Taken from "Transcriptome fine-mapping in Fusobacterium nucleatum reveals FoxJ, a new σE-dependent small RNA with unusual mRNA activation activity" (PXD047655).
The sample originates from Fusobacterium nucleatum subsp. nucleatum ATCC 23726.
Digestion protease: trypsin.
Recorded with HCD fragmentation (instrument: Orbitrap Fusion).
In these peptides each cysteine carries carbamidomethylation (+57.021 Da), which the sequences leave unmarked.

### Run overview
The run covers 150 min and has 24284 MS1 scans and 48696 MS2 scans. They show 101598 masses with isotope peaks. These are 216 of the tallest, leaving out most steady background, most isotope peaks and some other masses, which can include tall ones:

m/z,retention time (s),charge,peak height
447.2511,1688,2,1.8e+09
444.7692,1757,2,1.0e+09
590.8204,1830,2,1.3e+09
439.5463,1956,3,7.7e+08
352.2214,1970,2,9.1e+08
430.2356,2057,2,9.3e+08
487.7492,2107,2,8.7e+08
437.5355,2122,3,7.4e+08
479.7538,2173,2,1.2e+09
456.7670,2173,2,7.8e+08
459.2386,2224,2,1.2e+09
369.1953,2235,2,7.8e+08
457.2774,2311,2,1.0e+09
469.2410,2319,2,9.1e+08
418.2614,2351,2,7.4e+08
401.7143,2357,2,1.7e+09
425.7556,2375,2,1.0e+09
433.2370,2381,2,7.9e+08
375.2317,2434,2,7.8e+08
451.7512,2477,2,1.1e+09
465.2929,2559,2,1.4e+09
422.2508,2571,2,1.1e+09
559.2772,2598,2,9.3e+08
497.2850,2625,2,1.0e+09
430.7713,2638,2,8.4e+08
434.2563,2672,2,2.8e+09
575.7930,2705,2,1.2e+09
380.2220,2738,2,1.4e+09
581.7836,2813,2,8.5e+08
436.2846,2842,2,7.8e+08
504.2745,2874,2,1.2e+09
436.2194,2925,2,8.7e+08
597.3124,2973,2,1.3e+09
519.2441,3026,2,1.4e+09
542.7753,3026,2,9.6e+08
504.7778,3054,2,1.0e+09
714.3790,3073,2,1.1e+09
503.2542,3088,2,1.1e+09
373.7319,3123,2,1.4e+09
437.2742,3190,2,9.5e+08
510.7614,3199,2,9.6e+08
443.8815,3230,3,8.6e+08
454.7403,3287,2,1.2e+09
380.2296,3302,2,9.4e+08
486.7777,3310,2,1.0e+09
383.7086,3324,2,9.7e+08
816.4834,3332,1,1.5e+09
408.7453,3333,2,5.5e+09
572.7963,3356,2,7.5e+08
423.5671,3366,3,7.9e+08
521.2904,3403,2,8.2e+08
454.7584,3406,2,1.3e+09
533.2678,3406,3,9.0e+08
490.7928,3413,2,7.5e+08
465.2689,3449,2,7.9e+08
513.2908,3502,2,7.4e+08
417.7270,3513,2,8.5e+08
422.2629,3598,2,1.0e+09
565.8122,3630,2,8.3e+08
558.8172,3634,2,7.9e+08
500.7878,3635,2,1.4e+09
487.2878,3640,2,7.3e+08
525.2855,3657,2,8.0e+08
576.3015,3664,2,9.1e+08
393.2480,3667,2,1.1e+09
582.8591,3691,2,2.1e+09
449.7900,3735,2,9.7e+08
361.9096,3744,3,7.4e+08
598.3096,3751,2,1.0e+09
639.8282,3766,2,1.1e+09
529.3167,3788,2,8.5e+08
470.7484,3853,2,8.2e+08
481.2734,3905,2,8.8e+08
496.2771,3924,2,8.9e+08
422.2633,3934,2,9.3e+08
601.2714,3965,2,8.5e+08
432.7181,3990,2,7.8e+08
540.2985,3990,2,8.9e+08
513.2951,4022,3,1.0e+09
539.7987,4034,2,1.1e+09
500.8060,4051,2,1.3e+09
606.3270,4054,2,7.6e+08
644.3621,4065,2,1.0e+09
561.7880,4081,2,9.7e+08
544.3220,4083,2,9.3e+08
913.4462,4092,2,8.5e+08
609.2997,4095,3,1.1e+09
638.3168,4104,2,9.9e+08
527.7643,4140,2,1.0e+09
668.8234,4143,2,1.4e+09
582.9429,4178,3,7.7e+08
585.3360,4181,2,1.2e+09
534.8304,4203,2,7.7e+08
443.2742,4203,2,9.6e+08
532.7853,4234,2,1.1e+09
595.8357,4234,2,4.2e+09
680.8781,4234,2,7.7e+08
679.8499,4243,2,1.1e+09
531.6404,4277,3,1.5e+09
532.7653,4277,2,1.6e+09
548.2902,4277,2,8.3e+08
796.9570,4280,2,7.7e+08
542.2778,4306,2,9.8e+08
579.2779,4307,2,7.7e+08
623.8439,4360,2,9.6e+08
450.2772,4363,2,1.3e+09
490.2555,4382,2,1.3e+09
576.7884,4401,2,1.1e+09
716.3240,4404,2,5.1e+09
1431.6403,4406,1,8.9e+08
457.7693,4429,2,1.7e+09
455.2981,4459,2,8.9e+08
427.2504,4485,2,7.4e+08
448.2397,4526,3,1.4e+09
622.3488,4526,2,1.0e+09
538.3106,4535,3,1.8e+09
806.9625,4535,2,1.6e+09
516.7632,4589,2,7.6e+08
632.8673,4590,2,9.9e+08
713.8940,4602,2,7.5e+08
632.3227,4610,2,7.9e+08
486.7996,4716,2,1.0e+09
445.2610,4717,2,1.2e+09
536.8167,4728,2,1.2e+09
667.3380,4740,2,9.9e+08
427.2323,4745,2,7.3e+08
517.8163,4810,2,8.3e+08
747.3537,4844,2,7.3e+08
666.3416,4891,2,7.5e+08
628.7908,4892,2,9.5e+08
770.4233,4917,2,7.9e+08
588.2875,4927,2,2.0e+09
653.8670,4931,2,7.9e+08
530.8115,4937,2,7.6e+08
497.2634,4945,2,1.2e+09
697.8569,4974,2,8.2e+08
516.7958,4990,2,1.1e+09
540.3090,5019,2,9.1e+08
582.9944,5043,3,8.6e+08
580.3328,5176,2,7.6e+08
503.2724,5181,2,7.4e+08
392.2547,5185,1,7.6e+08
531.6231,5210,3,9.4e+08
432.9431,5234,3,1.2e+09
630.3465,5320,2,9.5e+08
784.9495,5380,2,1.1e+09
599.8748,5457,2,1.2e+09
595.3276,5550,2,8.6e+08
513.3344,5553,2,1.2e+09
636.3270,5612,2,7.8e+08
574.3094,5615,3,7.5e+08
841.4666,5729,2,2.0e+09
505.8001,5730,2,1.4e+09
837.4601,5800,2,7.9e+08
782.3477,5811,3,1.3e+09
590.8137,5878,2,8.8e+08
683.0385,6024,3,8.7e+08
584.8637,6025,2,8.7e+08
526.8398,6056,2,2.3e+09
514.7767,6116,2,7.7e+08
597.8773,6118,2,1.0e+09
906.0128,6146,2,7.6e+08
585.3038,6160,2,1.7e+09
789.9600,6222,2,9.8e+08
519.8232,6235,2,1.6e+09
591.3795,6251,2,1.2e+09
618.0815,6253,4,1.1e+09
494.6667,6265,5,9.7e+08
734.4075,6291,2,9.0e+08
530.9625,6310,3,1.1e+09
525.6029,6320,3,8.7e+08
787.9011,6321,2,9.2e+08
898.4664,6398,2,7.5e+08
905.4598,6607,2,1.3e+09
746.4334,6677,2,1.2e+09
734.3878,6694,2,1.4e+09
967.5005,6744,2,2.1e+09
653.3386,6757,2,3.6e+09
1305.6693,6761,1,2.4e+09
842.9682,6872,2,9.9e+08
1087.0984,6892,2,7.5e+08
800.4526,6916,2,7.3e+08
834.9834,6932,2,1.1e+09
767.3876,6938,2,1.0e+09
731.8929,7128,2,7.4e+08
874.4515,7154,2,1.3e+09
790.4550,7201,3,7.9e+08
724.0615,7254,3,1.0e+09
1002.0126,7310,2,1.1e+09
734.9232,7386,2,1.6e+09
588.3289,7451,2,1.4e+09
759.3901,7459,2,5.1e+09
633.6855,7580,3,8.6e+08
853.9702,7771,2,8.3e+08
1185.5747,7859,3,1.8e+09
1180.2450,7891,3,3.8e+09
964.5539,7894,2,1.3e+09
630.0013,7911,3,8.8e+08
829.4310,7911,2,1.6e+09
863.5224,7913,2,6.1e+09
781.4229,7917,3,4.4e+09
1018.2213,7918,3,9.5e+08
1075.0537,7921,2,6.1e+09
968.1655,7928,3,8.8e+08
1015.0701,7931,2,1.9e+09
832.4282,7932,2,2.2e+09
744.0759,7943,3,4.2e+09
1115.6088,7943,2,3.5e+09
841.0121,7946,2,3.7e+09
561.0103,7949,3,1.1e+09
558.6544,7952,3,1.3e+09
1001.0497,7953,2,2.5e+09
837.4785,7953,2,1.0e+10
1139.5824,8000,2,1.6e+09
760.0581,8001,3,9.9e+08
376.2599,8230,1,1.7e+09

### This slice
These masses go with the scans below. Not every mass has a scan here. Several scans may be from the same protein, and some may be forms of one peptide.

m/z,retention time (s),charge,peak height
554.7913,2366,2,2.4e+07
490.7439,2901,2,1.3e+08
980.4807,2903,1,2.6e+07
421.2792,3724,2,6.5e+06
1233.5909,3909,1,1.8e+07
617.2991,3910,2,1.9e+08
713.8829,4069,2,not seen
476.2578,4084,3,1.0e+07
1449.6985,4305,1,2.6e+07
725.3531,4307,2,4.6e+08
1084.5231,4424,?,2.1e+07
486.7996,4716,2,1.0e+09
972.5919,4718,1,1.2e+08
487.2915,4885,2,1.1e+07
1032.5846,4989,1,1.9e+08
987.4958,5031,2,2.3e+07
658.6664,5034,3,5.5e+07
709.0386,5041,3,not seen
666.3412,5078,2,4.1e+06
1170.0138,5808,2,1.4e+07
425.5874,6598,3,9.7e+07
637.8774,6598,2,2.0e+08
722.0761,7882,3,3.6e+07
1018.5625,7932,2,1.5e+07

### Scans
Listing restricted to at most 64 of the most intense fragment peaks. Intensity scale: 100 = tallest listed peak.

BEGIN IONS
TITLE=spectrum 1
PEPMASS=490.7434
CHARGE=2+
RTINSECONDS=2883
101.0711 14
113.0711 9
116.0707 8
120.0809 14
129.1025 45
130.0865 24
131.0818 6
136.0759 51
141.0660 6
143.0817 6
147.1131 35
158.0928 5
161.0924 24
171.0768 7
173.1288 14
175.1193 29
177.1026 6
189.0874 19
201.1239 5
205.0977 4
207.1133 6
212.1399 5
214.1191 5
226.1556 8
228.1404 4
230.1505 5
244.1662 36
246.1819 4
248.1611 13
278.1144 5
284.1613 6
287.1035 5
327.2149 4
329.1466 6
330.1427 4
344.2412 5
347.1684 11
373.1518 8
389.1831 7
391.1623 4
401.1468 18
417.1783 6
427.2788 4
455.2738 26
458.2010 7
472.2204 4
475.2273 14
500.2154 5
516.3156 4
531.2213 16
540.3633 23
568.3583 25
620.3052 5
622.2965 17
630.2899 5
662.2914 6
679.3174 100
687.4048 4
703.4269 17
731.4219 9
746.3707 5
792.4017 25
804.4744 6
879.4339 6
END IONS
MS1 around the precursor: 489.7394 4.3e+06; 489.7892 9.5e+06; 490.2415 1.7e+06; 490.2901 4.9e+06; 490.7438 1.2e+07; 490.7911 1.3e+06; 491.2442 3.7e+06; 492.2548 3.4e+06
Identified fragments: y1 = 175.12, y3 = 347.17, y4 = 475.23, y5 = 622.30, y6 = 679.32, y7 = 792.40, y8 = 879.43, b2 = 189.09, y1-NH3 = 158.09, y3-NH3 = 330.14, y4-NH3 = 458.20, y6-NH3 = 662.29, b2-H2O = 171.08, b3-H2O = 284.16, a2 = 161.09, Q immonium = 101.07, F immonium = 120.08
Sequences that fit:
- TSIGFQGDR	0.99
Protein: META domain protein (HMPREF0397_1592, D5REF7)
Likely also present: RGLQLYTK [z=2] - y1 = 147.11, y2 = 248.16, b3 = 327.21, b4 = 455.27, b5 = 568.36, b6 = 731.42

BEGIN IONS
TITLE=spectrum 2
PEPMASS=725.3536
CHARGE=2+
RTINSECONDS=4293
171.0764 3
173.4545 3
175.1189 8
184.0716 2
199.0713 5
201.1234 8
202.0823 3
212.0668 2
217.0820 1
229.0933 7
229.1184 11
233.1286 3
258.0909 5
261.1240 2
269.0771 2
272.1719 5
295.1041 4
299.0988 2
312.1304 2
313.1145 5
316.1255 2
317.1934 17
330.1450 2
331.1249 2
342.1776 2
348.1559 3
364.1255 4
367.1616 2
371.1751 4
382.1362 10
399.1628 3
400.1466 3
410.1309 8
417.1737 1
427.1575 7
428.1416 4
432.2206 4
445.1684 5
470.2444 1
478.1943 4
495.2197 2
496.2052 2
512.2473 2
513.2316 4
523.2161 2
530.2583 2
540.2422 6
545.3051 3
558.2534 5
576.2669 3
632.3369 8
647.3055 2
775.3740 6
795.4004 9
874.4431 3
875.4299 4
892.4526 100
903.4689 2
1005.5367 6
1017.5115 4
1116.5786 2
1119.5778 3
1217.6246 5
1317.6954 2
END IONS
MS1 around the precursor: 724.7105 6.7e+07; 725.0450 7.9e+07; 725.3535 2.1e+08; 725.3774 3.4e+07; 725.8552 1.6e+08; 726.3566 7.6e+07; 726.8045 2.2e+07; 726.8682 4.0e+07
Identified fragments: y1 = 175.12, y3 = 317.19, y4 = 432.22, y5 = 545.31, y6 = 632.34, y7 = 795.40, y8 = 892.45, y9 = 1005.54, y10 = 1119.58, b2 = 217.08, b3 = 331.12, b4 = 445.17, b5 = 558.25, y8-H2O = 874.44, y8-NH3 = 875.43, b2-H2O = 199.07, b3-H2O = 313.11, b4-H2O = 427.16, b4-NH3 = 428.14, b5-H2O = 540.24, a4 = 417.17, a5 = 530.26, internal SN-H2O = 184.07, internal SL = 201.12, internal SN = 202.08, internal NN = 229.09, internal LD = 229.12, internal PY-CO = 233.13, internal PY = 261.12, internal SNN = 316.13, internal PYS-H2O = 330.15, internal NNL = 342.18, internal PYS = 348.16, internal PYSLD = 576.27, internal PYSLDA = 647.31
Sequences that fit:
- ESNNLPYSLDAAR	0.99
Protein: Acyl-CoA dehydrogenase, C-terminal domain protein (bcd2, D5RDU9)

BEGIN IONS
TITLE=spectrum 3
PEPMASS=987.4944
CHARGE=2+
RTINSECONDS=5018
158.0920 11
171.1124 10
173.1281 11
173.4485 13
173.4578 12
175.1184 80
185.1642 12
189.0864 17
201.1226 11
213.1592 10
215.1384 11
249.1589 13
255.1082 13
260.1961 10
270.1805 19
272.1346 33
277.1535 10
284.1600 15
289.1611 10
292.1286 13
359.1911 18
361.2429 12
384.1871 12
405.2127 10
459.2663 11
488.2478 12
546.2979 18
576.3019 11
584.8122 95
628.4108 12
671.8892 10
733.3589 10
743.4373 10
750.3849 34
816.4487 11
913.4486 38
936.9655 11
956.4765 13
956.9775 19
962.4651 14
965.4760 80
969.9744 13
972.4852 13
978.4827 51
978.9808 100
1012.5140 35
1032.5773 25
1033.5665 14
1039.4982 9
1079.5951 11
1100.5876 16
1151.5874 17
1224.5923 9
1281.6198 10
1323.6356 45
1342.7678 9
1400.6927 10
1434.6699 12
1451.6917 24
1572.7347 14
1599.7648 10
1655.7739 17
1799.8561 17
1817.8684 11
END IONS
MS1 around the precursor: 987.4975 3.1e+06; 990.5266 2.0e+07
Identified fragments: y1 = 175.12, y2 = 289.16, y4 = 459.27, y5 = 546.30, y7 = 750.38, y8 = 913.45, y9 = 1012.51, y10++ = 584.81, y17++ = 936.97, b2 = 189.09, b4 = 359.19, b9 = 962.47, b11 = 1224.59, b12 = 1281.62, b15 = 1572.73, b17 = 1799.86, y1-NH3 = 158.09, y2-NH3 = 272.13, y7-NH3 = 733.36, y10-NH3 = 1151.59, y10-NH3++ = 576.30, y12-NH3 = 1323.64, y13-NH3 = 1451.69, y15-NH3 = 1655.77, b3-H2O = 284.16, b5-H2O = 488.25, prec-H2O++ = 978.48, prec-NH3++ = 978.98, internal IG = 171.11, internal SI-CO = 173.13, internal SI = 201.12, internal GFS = 292.13, internal SIGF = 405.21
Sequences that fit:
- TSIGFQGDRVYGFSGINR	0.99
Protein: META domain protein (HMPREF0397_1592, D5REF7)

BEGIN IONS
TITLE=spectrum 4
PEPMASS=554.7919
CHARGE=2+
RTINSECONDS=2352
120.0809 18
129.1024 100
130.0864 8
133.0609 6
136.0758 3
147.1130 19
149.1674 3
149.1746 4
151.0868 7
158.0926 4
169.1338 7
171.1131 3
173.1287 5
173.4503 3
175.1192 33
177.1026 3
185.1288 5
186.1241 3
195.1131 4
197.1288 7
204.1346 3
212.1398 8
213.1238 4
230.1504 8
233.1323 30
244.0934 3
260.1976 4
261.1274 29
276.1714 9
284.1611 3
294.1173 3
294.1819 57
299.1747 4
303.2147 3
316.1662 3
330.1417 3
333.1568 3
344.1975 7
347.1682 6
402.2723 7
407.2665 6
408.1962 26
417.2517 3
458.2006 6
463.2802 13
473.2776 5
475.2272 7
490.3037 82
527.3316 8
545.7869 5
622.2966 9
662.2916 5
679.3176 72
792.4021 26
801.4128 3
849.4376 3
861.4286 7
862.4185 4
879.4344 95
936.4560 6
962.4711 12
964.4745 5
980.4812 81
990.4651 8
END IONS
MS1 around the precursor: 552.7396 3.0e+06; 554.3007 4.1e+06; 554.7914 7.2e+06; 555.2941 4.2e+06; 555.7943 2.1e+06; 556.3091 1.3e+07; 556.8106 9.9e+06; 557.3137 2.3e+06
Against scan 1, this peptide measures about 128.10 Da heavier. The peaks in common include that scan's y1, y3, y4, y5, y6, y7 and y8.
Identified fragments: y1 = 175.12, y3 = 347.17, y4 = 475.23, y5 = 622.30, y6 = 679.32, y7 = 792.40, y8 = 879.43, y9 = 980.48, b2 = 230.15, y1-NH3 = 158.09, y3-NH3 = 330.14, y4-NH3 = 458.20, y6-NH3 = 662.29, y8-H2O = 861.43, y9-H2O = 962.47, b2-H2O = 212.14, b2-NH3 = 213.12, b3-H2O = 299.17, prec-H2O++ = 545.79, internal IG = 171.11, internal GFQ = 333.16, F immonium = 120.08
Sequences that fit:
- KTSIGFQGDR	0.99
Protein: META domain protein (HMPREF0397_1592, D5REF7)

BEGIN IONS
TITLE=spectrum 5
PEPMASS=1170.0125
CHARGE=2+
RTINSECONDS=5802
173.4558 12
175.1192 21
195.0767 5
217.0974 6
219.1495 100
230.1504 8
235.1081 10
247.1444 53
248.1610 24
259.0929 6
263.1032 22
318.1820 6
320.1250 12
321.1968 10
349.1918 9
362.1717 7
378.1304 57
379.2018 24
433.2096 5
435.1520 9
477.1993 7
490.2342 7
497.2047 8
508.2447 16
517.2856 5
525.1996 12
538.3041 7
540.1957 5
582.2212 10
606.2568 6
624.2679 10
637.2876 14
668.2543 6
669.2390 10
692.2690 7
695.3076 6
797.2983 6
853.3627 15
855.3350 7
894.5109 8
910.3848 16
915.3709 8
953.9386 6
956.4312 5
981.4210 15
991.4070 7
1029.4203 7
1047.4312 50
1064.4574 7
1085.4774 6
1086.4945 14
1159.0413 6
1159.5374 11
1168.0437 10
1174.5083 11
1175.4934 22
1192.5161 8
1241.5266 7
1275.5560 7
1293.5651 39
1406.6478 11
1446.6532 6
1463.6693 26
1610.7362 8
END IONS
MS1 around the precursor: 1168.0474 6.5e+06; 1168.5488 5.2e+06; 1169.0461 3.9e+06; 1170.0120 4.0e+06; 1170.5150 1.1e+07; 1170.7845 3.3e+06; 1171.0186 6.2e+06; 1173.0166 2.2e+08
Identified fragments: -
Sequences that fit: no reliable match

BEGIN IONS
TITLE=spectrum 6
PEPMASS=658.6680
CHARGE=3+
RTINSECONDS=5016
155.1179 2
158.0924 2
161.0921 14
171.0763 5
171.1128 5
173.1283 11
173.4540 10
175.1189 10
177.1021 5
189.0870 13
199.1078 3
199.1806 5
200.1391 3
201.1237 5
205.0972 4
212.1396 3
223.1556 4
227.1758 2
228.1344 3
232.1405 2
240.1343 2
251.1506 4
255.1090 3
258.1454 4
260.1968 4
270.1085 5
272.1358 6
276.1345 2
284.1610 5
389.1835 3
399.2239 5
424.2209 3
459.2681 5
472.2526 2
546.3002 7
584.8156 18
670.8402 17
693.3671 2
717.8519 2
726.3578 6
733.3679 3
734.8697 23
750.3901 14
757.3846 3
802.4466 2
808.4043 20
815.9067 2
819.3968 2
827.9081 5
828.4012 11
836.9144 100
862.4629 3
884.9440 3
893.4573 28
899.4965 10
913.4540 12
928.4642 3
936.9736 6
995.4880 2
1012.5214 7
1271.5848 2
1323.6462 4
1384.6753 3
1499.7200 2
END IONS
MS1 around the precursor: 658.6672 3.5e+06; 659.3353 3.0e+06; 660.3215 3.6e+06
The same neutral mass as scan 3, at another charge and at about the same time. Recurring here: scan 3's y1, y4, y5, y7, y8, y9, y10++ and y17++.
Identified fragments: y1 = 175.12, y4 = 459.27, y5 = 546.30, y6 = 693.37, y7 = 750.39, y8 = 913.45, y9 = 1012.52, y10++ = 584.82, y12++ = 670.84, y13++ = 734.87, y14++ = 808.40, y15++ = 836.91, y16++ = 893.46, y17++ = 936.97, b2 = 189.09, y1-NH3 = 158.09, y2-NH3 = 272.14, y7-NH3 = 733.37, y9-NH3 = 995.49, y12-NH3 = 1323.65, y13-NH3++ = 726.36, y15-H2O++ = 827.91, y15-NH3++ = 828.40, y16-NH3++ = 884.94, y17-NH3++ = 928.46, b2-H2O = 171.08, b3-H2O = 284.16, a2 = 161.09, internal IG = 171.11, internal SI-CO = 173.13, internal GF-CO = 177.10, internal IN-CO = 200.14, internal SI = 201.12, internal GF = 205.10, internal IN = 228.13, internal SIG-H2O = 240.13, internal SIG = 258.15, internal FQ = 276.13
Sequences that fit:
- TSIGFQGDRVYGFSGINR	0.99
Protein: META domain protein (HMPREF0397_1592, D5REF7)

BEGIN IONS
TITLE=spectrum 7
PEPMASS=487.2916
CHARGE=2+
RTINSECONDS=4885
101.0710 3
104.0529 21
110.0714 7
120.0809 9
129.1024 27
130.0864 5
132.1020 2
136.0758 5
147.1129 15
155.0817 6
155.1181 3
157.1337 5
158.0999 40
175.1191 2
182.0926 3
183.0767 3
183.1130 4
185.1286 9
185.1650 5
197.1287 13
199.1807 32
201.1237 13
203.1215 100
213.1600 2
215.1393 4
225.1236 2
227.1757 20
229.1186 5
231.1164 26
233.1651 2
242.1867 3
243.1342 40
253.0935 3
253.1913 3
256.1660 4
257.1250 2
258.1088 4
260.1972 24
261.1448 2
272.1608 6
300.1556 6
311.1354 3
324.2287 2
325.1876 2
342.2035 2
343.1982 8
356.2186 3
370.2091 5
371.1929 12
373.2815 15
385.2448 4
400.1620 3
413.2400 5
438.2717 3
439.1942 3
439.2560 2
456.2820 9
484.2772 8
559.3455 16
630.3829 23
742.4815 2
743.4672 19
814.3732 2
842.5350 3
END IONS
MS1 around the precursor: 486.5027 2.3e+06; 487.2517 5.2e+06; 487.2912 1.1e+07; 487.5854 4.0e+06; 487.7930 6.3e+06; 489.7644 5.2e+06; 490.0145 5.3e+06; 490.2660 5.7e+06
Identified fragments: y1 = 147.11, y2 = 260.20, y3 = 373.28, y5 = 559.35, y6 = 630.38, y7 = 743.47, y8 = 842.54, b2 = 231.12, y1-H2O = 129.10, y1-NH3 = 130.09, y2-H2O = 242.19, a2 = 203.12, internal IA-CO = 157.13, internal IA = 185.13, internal VI-CO = 185.17, internal II-CO = 199.18, internal N[Deamidated]I-CO = 201.12, internal VI = 213.16, internal II = 227.18, internal N[Deamidated]I = 229.12, internal IAA = 256.17, internal AAN[Deamidated] = 258.11, internal AN[Deamidated]I = 300.16, internal N[Deamidated]II = 342.20, internal IAAN[Deamidated] = 371.19, internal AN[Deamidated]II = 413.24, M immonium = 104.05
Sequences that fit:
- MVIAAN[Deamidated]IIK	0.98
Protein: Acyl-CoA dehydrogenase, C-terminal domain protein (bcd2, D5RDU9)

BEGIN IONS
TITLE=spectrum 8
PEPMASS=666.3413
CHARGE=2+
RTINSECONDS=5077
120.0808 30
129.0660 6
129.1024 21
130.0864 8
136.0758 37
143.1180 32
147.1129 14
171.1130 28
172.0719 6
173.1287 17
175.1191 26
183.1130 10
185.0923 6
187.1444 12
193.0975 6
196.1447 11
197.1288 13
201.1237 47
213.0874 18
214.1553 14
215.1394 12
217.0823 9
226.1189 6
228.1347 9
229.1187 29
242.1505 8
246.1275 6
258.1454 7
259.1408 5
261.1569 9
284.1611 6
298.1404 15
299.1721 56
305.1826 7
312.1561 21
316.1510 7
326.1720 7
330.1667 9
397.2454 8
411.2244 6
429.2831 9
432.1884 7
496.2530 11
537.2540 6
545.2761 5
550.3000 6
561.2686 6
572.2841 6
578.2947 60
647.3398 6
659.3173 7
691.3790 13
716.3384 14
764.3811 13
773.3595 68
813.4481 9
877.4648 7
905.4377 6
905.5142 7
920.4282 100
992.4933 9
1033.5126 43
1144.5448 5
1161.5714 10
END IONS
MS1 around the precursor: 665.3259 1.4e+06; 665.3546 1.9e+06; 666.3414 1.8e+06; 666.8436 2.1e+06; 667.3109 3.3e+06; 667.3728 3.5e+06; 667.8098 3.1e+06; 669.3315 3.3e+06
Identified fragments: y1 = 175.12, y4 = 496.25, y5 = 659.32, y6 = 716.34, y7 = 773.36, y8 = 920.43, y9 = 1033.51, y10 = 1161.57, b2 = 171.11, b3 = 299.17, y2-NH3 = 259.14, y10-NH3 = 1144.54, y10-H2O++ = 572.28, a2 = 143.12, internal QI-CO = 214.16, internal VQ = 228.13, internal QI = 242.15, F immonium = 120.08, Y immonium = 136.08
Sequences that fit:
- AVQIFGGYGYTR	0.99
Protein: Acyl-CoA dehydrogenase, C-terminal domain protein (bcd2, D5RDU9)
Likely also present: DEPDIVQMAGMK [z=2] - y1 = 147.11, y5 = 537.25, y7 = 764.38, y8 = 877.46, y9 = 992.49

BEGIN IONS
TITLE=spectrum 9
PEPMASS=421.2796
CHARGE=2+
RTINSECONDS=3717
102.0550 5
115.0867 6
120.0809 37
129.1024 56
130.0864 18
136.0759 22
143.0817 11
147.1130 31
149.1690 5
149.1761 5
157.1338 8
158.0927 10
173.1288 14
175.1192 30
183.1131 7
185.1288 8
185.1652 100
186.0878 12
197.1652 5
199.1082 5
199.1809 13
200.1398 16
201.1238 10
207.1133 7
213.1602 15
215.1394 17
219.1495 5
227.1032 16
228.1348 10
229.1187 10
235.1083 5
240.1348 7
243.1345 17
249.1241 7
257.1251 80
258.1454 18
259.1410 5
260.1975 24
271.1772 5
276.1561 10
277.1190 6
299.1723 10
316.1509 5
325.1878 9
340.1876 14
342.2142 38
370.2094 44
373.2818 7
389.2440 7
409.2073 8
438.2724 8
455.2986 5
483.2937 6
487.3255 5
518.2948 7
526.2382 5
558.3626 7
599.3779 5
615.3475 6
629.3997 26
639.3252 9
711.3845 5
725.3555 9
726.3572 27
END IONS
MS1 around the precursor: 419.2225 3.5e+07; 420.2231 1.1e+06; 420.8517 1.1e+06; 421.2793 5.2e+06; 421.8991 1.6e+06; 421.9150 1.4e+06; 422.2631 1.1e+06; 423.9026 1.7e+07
Compared with scan 7, the neutral mass is about 132.02 Da lighter. Shared peaks include scan 7's y1, y2 and y3.
Identified fragments: y1 = 147.11, y2 = 260.20, y3 = 373.28, y4 = 487.33, y5 = 558.36, y6 = 629.40, b2 = 213.16, y1-H2O = 129.10, y1-NH3 = 130.09, a2 = 185.17, internal AAN = 257.13, internal ANI = 299.17, internal IAAN = 370.21
Sequences that fit:
- VIAANIIK	0.99
Protein: Acyl-CoA dehydrogenase, C-terminal domain protein (bcd2, D5RDU9)

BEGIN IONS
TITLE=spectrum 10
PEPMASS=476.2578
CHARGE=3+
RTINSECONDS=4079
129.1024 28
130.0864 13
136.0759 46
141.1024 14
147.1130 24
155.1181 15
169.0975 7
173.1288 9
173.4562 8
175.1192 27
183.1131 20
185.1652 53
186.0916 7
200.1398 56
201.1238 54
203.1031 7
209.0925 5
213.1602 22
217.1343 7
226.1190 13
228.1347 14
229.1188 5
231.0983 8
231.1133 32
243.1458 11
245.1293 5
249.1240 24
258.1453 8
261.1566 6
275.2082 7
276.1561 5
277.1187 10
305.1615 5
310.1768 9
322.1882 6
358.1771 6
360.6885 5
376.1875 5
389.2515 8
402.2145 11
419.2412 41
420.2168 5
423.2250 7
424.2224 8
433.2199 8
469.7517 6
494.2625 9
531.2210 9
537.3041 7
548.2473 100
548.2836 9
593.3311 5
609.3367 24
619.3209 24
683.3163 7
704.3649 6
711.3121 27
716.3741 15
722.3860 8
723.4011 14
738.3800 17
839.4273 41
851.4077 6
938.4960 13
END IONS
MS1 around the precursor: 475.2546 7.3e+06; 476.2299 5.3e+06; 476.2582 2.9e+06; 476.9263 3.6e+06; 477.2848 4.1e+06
Identified fragments: y1 = 147.11, y2 = 275.21, y3 = 389.25, y5 = 609.34, y6 = 738.38, y7 = 839.43, y7++ = 420.22, y8 = 938.50, y8++ = 469.75, b2 = 277.12, b3 = 376.19, y1-H2O = 129.10, y1-NH3 = 130.09, y6-H2O++ = 360.69, b3-H2O = 358.18, a2 = 249.12, Y immonium = 136.08
Sequences that fit:
- EFVIVTEGYNKK	0.99
Protein: META domain protein (HMPREF0397_1592, D5REF7)

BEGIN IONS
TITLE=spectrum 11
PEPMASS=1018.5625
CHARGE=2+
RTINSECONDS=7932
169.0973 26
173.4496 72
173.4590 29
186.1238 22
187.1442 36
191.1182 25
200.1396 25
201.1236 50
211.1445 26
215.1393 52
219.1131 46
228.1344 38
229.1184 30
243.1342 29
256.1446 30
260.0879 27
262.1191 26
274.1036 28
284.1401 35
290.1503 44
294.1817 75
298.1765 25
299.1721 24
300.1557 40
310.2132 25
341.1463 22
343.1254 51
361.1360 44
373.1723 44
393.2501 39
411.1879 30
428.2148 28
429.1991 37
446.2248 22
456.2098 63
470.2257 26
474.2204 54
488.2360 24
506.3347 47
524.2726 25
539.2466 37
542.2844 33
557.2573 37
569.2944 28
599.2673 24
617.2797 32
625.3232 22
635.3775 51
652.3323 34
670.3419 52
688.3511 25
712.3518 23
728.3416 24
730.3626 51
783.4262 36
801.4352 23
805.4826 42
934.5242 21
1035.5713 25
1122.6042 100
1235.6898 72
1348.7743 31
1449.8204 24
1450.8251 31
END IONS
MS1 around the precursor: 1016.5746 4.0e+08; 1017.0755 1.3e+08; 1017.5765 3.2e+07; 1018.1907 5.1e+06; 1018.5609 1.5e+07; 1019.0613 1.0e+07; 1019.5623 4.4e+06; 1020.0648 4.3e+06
Identified fragments: y2 = 294.18, y3 = 393.25, y4 = 506.33, y5 = 635.38, y7 = 805.48, y8 = 934.52, y9 = 1035.57, y10 = 1122.60, y11 = 1235.69, y12 = 1348.77, y13 = 1449.82, b2 = 201.12, b4 = 373.17, b5 = 474.22, b7 = 688.35, b8 = 801.44, b5-H2O = 456.21, b6-H2O = 569.29, b7-H2O = 670.34, b8-H2O = 783.43, a5 = 446.22, internal SGD = 260.09, internal GDT = 274.10, internal EGI = 300.16, internal SGDT = 361.14, internal EGIE = 429.20, y13 iso1 = 1450.83
Sequences that fit:
- LSGDTLTLISTEGIELVFK	0.99
Protein: META domain protein (HMPREF0397_1592, D5REF7)

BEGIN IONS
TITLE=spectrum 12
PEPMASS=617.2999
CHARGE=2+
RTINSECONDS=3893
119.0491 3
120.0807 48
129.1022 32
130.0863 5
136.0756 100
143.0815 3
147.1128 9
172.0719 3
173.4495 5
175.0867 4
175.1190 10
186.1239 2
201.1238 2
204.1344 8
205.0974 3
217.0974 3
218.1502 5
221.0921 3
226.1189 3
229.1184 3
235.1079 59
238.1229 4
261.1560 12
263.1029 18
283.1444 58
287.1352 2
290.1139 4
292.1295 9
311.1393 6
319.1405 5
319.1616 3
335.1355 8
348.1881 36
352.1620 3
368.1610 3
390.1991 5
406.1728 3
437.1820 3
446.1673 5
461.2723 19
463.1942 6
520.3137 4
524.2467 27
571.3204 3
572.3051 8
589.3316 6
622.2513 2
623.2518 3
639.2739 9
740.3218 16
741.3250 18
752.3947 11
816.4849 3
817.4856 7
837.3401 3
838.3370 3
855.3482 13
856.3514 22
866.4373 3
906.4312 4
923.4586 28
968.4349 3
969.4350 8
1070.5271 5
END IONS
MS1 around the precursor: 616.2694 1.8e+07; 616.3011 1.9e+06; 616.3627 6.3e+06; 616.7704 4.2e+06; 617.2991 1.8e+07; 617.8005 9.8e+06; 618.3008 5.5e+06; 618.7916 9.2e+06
Identified fragments: y1 = 147.11, y2 = 204.13, y3 = 261.16, y4 = 348.19, y5 = 461.27, y6 = 589.33, y7 = 752.39, y8 = 866.44, y9 = 923.46, y10 = 1070.53, b2 = 311.14, b3 = 368.16, y1-H2O = 129.10, y1-NH3 = 130.09, y2-H2O = 186.12, y6-H2O = 571.32, y6-NH3 = 572.31, y9-NH3 = 906.43, a2 = 283.14, internal GN = 172.07, internal IS = 201.12, internal FG = 205.10, internal YQ = 292.13, internal FGN = 319.14, internal GNY = 335.14, internal NYQ = 406.17, internal GNYQ = 463.19, F immonium = 120.08, Y immonium = 136.08
Sequences that fit:
- YFGNYQISGGK	0.99
Protein: META domain protein (HMPREF0397_1592, D5REF7)

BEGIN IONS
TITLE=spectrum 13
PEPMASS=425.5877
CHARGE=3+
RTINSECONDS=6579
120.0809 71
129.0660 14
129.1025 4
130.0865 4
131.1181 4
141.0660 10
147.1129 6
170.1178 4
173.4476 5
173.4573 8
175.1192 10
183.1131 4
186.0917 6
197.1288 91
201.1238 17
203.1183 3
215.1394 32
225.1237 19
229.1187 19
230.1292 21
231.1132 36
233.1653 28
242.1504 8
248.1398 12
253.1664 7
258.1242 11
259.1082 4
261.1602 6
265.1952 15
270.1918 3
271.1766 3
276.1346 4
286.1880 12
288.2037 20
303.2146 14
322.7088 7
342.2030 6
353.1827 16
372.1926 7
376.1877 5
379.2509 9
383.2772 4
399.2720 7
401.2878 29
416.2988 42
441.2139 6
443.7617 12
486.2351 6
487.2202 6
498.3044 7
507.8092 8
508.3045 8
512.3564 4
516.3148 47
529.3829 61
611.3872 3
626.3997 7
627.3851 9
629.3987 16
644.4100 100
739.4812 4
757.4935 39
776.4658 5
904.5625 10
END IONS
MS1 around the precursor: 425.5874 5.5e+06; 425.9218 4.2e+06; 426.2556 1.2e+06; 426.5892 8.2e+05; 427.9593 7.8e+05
Identified fragments: y1 = 147.11, y2 = 303.21, y3 = 416.30, y4 = 529.38, y4++ = 265.20, y5 = 644.41, y5++ = 322.71, y6 = 757.49, y6++ = 379.25, y7 = 904.56, y1-H2O = 129.10, y1-NH3 = 130.09, y2-NH3 = 286.19, y3-NH3 = 399.27, y4-NH3 = 512.36, y5-H2O = 626.40, y5-NH3 = 627.39, y6-H2O = 739.48, y8-H2O++ = 507.81, y8-NH3++ = 508.30, b2-H2O = 225.12, b3-H2O = 353.18, a2 = 215.14, internal LD-CO = 201.12, internal LD = 229.12, internal FL-CO = 233.17, internal LQ = 242.15, internal QF-CO = 248.14, internal FL = 261.16, internal LR = 270.19, internal QF = 276.13, internal LDL = 342.20, internal FLD = 376.19, internal LLR = 383.28, internal DLLR = 498.30, F immonium = 120.08
Sequences that fit:
- ELQFLDLLRK	0.99
Protein: META domain protein (HMPREF0397_1592, D5REF7)

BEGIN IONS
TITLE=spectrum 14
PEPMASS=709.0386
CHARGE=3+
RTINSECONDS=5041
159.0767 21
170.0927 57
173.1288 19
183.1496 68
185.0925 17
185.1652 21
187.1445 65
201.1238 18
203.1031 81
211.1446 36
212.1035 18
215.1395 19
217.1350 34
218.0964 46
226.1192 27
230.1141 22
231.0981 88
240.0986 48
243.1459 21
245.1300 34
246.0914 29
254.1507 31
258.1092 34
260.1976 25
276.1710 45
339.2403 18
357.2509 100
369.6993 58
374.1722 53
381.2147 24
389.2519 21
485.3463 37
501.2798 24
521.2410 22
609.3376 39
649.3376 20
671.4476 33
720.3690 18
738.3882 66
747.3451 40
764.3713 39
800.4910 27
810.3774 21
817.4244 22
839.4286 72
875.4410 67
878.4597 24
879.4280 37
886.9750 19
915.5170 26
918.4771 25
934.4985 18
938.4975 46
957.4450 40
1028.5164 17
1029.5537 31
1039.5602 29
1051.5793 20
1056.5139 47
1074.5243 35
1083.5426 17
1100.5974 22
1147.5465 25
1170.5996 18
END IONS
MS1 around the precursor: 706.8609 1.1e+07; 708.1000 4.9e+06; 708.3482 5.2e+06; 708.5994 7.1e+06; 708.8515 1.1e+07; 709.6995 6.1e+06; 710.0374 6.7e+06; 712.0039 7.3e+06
Compared with scan 10, this peptide measures about 698.34 Da heavier. The peaks in common include scan 10's y3, y5, y7 and y8. Shifted by that mass: scan 10's b3 to 1074.52 (b9 here).
Identified fragments: y3 = 389.25, y5 = 609.34, y7 = 839.43, y8 = 938.50, y9 = 1051.58, y16++ = 934.50, b2 = 258.11, b9 = 1074.52, y6-H2O = 720.37, b2-H2O = 240.10, b7-H2O = 810.38, b8-H2O = 957.45, b9-H2O = 1056.51, a2 = 230.11
Sequences that fit:
- EQLN[Deamidated]GREFVIVTEGYNKK	0.80
Protein: META domain protein (HMPREF0397_1592, D5REF7), if the peptide is right

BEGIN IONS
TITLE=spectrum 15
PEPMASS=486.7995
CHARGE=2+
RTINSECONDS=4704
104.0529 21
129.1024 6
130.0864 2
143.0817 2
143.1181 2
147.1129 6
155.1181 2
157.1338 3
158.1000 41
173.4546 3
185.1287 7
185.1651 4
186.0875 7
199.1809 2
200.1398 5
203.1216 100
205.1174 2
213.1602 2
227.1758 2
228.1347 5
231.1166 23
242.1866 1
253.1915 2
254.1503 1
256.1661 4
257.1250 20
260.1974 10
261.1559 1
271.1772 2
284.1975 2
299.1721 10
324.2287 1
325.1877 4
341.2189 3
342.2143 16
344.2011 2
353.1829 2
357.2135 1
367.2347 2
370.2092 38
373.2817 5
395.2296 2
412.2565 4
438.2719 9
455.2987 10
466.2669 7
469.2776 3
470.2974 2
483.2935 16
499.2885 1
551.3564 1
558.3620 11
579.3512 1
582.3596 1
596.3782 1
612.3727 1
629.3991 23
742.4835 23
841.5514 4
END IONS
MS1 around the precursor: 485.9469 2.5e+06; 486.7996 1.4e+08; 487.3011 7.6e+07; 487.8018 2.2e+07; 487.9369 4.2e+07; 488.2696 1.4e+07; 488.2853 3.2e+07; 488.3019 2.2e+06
Compared with scan 7, the neutral mass is about 0.98 Da lighter. Shared peaks include that scan's b2, y1, y2 and y3. Shifted by that mass: that scan's y5 to 558.36, y6 to 629.40, y7 to 742.48, y8 to 841.55.
Identified fragments: y1 = 147.11, y2 = 260.20, y3 = 373.28, y5 = 558.36, y6 = 629.40, y7 = 742.48, y8 = 841.55, b2 = 231.12, b3 = 344.20, y1-H2O = 129.10, y1-NH3 = 130.09, y2-H2O = 242.19, y4-NH3 = 470.30, y6-NH3 = 612.37, a2 = 203.12, internal AA = 143.08, internal IA-CO = 157.13, internal IA = 185.13, internal VI-CO = 185.17, internal AN = 186.09, internal II-CO = 199.18, internal NI-CO = 200.14, internal VI = 213.16, internal II = 227.18, internal NI = 228.13, internal IAA = 256.17, internal AAN = 257.13, internal VIA = 284.20, internal ANI = 299.17, internal NII = 341.22, internal IAAN = 370.21, internal ANII = 412.26, M immonium = 104.05
Sequences that fit:
- MVIAANIIK	0.99
Protein: Acyl-CoA dehydrogenase, C-terminal domain protein (bcd2, D5RDU9)

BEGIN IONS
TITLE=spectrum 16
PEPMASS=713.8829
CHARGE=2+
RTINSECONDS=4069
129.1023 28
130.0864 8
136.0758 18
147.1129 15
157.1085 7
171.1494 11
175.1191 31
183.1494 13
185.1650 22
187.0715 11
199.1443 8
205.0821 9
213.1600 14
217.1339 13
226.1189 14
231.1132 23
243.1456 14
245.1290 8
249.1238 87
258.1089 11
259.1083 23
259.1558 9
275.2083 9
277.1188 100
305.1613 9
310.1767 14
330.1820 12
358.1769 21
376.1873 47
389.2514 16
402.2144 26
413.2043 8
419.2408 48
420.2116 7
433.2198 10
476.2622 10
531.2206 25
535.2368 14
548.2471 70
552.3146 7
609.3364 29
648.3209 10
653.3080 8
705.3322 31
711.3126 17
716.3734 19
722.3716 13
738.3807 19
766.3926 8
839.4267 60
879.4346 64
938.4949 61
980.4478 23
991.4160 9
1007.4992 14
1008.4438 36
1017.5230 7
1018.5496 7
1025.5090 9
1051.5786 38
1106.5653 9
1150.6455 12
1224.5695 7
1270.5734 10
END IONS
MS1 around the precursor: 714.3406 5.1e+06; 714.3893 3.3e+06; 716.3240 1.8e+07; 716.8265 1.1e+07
The same neutral mass as scan 10, in a different charge state and at about the same time. The peaks in common include that scan's b3, y1, y2, y3, y5, y6, y7 and y8.
Identified fragments: y1 = 147.11, y2 = 275.21, y3 = 389.25, y4 = 552.31, y5 = 609.34, y6 = 738.38, y7 = 839.43, y8 = 938.49, y9 = 1051.58, y10 = 1150.65, b2 = 277.12, b3 = 376.19, y1-H2O = 129.10, y1-NH3 = 130.09, b2-H2O = 259.11, b3-H2O = 358.18, a2 = 249.12, internal VI-CO = 185.17, internal EG = 187.07, internal VI = 213.16, internal NK = 243.15, Y immonium = 136.08
Sequences that fit:
- EFVIVTEGYNKK	0.99
Protein: META domain protein (HMPREF0397_1592, D5REF7)

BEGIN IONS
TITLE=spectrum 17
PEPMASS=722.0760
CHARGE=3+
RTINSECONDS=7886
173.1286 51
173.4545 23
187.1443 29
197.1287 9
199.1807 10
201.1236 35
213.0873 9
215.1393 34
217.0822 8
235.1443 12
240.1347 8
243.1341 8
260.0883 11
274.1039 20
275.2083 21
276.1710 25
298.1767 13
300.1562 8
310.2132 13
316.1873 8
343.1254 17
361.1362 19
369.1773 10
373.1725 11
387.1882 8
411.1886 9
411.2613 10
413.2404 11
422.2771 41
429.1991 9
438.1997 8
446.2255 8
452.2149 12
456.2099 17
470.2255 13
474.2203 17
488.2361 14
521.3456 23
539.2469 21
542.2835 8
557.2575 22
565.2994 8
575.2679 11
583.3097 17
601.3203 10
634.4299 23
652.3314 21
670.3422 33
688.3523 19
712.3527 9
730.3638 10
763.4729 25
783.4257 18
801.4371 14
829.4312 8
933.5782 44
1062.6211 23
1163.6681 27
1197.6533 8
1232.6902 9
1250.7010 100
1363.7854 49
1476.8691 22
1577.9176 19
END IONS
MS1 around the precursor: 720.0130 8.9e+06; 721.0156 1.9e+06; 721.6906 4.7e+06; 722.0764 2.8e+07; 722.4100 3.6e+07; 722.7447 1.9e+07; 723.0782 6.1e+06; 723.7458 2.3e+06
Relative to scan 11, the neutral mass is about 128.10 Da heavier. The peaks in common include that scan's b2, b4, b5, b7 and b8. Moved by the same mass: scan 11's y2 to 422.28 (y3 here), y3 to 521.35 (y4 here), y4 to 634.43 (y5 here), y5 to 763.47 (y6 here), y7 to 933.58 (y8 here).
Identified fragments: y2 = 275.21, y3 = 422.28, y4 = 521.35, y5 = 634.43, y6 = 763.47, y8 = 933.58, y9 = 1062.62, y10 = 1163.67, y11 = 1250.70, y12 = 1363.79, y13 = 1476.87, y14 = 1577.92, b2 = 201.12, b4 = 373.17, b5 = 474.22, b7 = 688.35, b8 = 801.44, y11-H2O = 1232.69, b3-H2O = 240.13, b5-H2O = 456.21, b7-H2O = 670.34, b8-H2O = 783.43, a2 = 173.13, a5 = 446.23, internal TL-CO = 187.14, internal TL-H2O = 197.13, internal TL = 215.14, internal DT = 217.08, internal IE = 243.13, internal SGD = 260.09, internal GDT = 274.10, internal FK = 276.17, internal TLT-H2O = 298.18, internal EGI = 300.16, internal TLT = 316.19, internal SGDT = 361.14, internal GDTL = 387.19, internal GIEL = 413.24, internal EGIE = 429.20
Sequences that fit:
- LSGDTLTLISTEGIELVFKK	0.99
Protein: META domain protein (HMPREF0397_1592, D5REF7)

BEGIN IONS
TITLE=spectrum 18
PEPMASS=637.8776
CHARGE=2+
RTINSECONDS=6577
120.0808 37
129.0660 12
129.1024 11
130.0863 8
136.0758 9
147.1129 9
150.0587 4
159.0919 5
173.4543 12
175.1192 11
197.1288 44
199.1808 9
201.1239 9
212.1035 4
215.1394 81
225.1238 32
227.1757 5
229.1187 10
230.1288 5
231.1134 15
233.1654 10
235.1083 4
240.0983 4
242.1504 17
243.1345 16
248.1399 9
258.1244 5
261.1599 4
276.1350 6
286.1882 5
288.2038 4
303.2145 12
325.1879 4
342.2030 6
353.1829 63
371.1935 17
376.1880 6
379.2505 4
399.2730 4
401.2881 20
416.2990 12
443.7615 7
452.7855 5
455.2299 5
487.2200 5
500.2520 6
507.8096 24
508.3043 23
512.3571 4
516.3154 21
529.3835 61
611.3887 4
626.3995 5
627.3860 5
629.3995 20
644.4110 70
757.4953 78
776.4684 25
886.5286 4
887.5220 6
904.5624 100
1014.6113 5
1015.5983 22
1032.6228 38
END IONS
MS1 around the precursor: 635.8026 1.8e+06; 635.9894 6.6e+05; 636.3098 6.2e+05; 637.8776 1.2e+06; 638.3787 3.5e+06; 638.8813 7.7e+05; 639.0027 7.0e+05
Same neutral mass as scan 13, at another charge and at about the same time. Shared peaks include scan 13's y1, y2, y3, y4, y5, y6, y6++ and y7.
Identified fragments: y1 = 147.11, y2 = 303.21, y3 = 416.30, y4 = 529.38, y5 = 644.41, y6 = 757.50, y6++ = 379.25, y7 = 904.56, y7++ = 452.79, y8 = 1032.62, b2 = 243.13, b3 = 371.19, y1-H2O = 129.10, y1-NH3 = 130.09, y2-NH3 = 286.19, y3-NH3 = 399.27, y4-NH3 = 512.36, y5-H2O = 626.40, y5-NH3 = 627.39, y8-H2O = 1014.61, y8-NH3 = 1015.60, y8-H2O++ = 507.81, y8-NH3++ = 508.30, b2-H2O = 225.12, b3-H2O = 353.18, b4-H2O = 500.25, a2 = 215.14, internal LL-CO = 199.18, internal LD-CO = 201.12, internal LL = 227.18, internal LD = 229.12, internal FL-CO = 233.17, internal LQ = 242.15, internal QF-CO = 248.14, internal FL = 261.16, internal QF = 276.14, internal LDL = 342.20, internal FLD = 376.19, F immonium = 120.08
Sequences that fit:
- ELQFLDLLRK	0.99
Protein: META domain protein (HMPREF0397_1592, D5REF7)

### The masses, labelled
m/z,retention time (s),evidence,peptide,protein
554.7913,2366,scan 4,KTSIGFQGDR,META domain protein (D5REF7)
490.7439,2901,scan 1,TSIGFQGDR,META domain protein (D5REF7)
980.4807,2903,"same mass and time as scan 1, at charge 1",TSIGFQGDR,META domain protein (D5REF7)
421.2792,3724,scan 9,VIAANIIK,bcd2
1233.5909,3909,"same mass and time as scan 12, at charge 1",YFGNYQISGGK,META domain protein (D5REF7)
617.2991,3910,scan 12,YFGNYQISGGK,META domain protein (D5REF7)
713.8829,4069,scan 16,EFVIVTEGYNKK,META domain protein (D5REF7)
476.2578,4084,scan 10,EFVIVTEGYNKK,META domain protein (D5REF7)
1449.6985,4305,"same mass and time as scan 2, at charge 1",ESNNLPYSLDAAR,bcd2
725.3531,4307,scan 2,ESNNLPYSLDAAR,bcd2
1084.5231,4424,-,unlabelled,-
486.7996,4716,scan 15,MVIAANIIK,bcd2
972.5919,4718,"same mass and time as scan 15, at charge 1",MVIAANIIK,bcd2
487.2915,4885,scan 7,MVIAAN[Deamidated]IIK,bcd2
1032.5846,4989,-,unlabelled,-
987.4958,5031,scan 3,TSIGFQGDRVYGFSGINR,META domain protein (D5REF7)
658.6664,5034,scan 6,TSIGFQGDRVYGFSGINR,META domain protein (D5REF7)
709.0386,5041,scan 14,EQLN[Deamidated]GREFVIVTEGYNKK (uncertain),"META domain protein (D5REF7), if the peptide is right"
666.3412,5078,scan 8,AVQIFGGYGYTR,bcd2
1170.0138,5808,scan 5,unlabelled,-
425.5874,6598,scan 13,ELQFLDLLRK,META domain protein (D5REF7)
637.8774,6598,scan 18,ELQFLDLLRK,META domain protein (D5REF7)
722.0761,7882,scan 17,LSGDTLTLISTEGIELVFKK,META domain protein (D5REF7)
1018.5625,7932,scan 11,LSGDTLTLISTEGIELVFK,META domain protein (D5REF7)

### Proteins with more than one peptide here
- Scans 1, 3, 4, 6, 10, 11, 12, 13, 16, 17 and 18: 8 peptides of META domain protein (HMPREF0397_1592, D5REF7). These scans cover residues 52-92, 113-122 and 128-147 of its 149 residues. Scan 14 may belong here too.
- Scans 2, 7, 8, 9 and 15: 4 peptides of Acyl-CoA dehydrogenase, C-terminal domain protein (bcd2, D5RDU9). These scans cover residues 308-320, 336-347 and 373-381 of its 381 residues.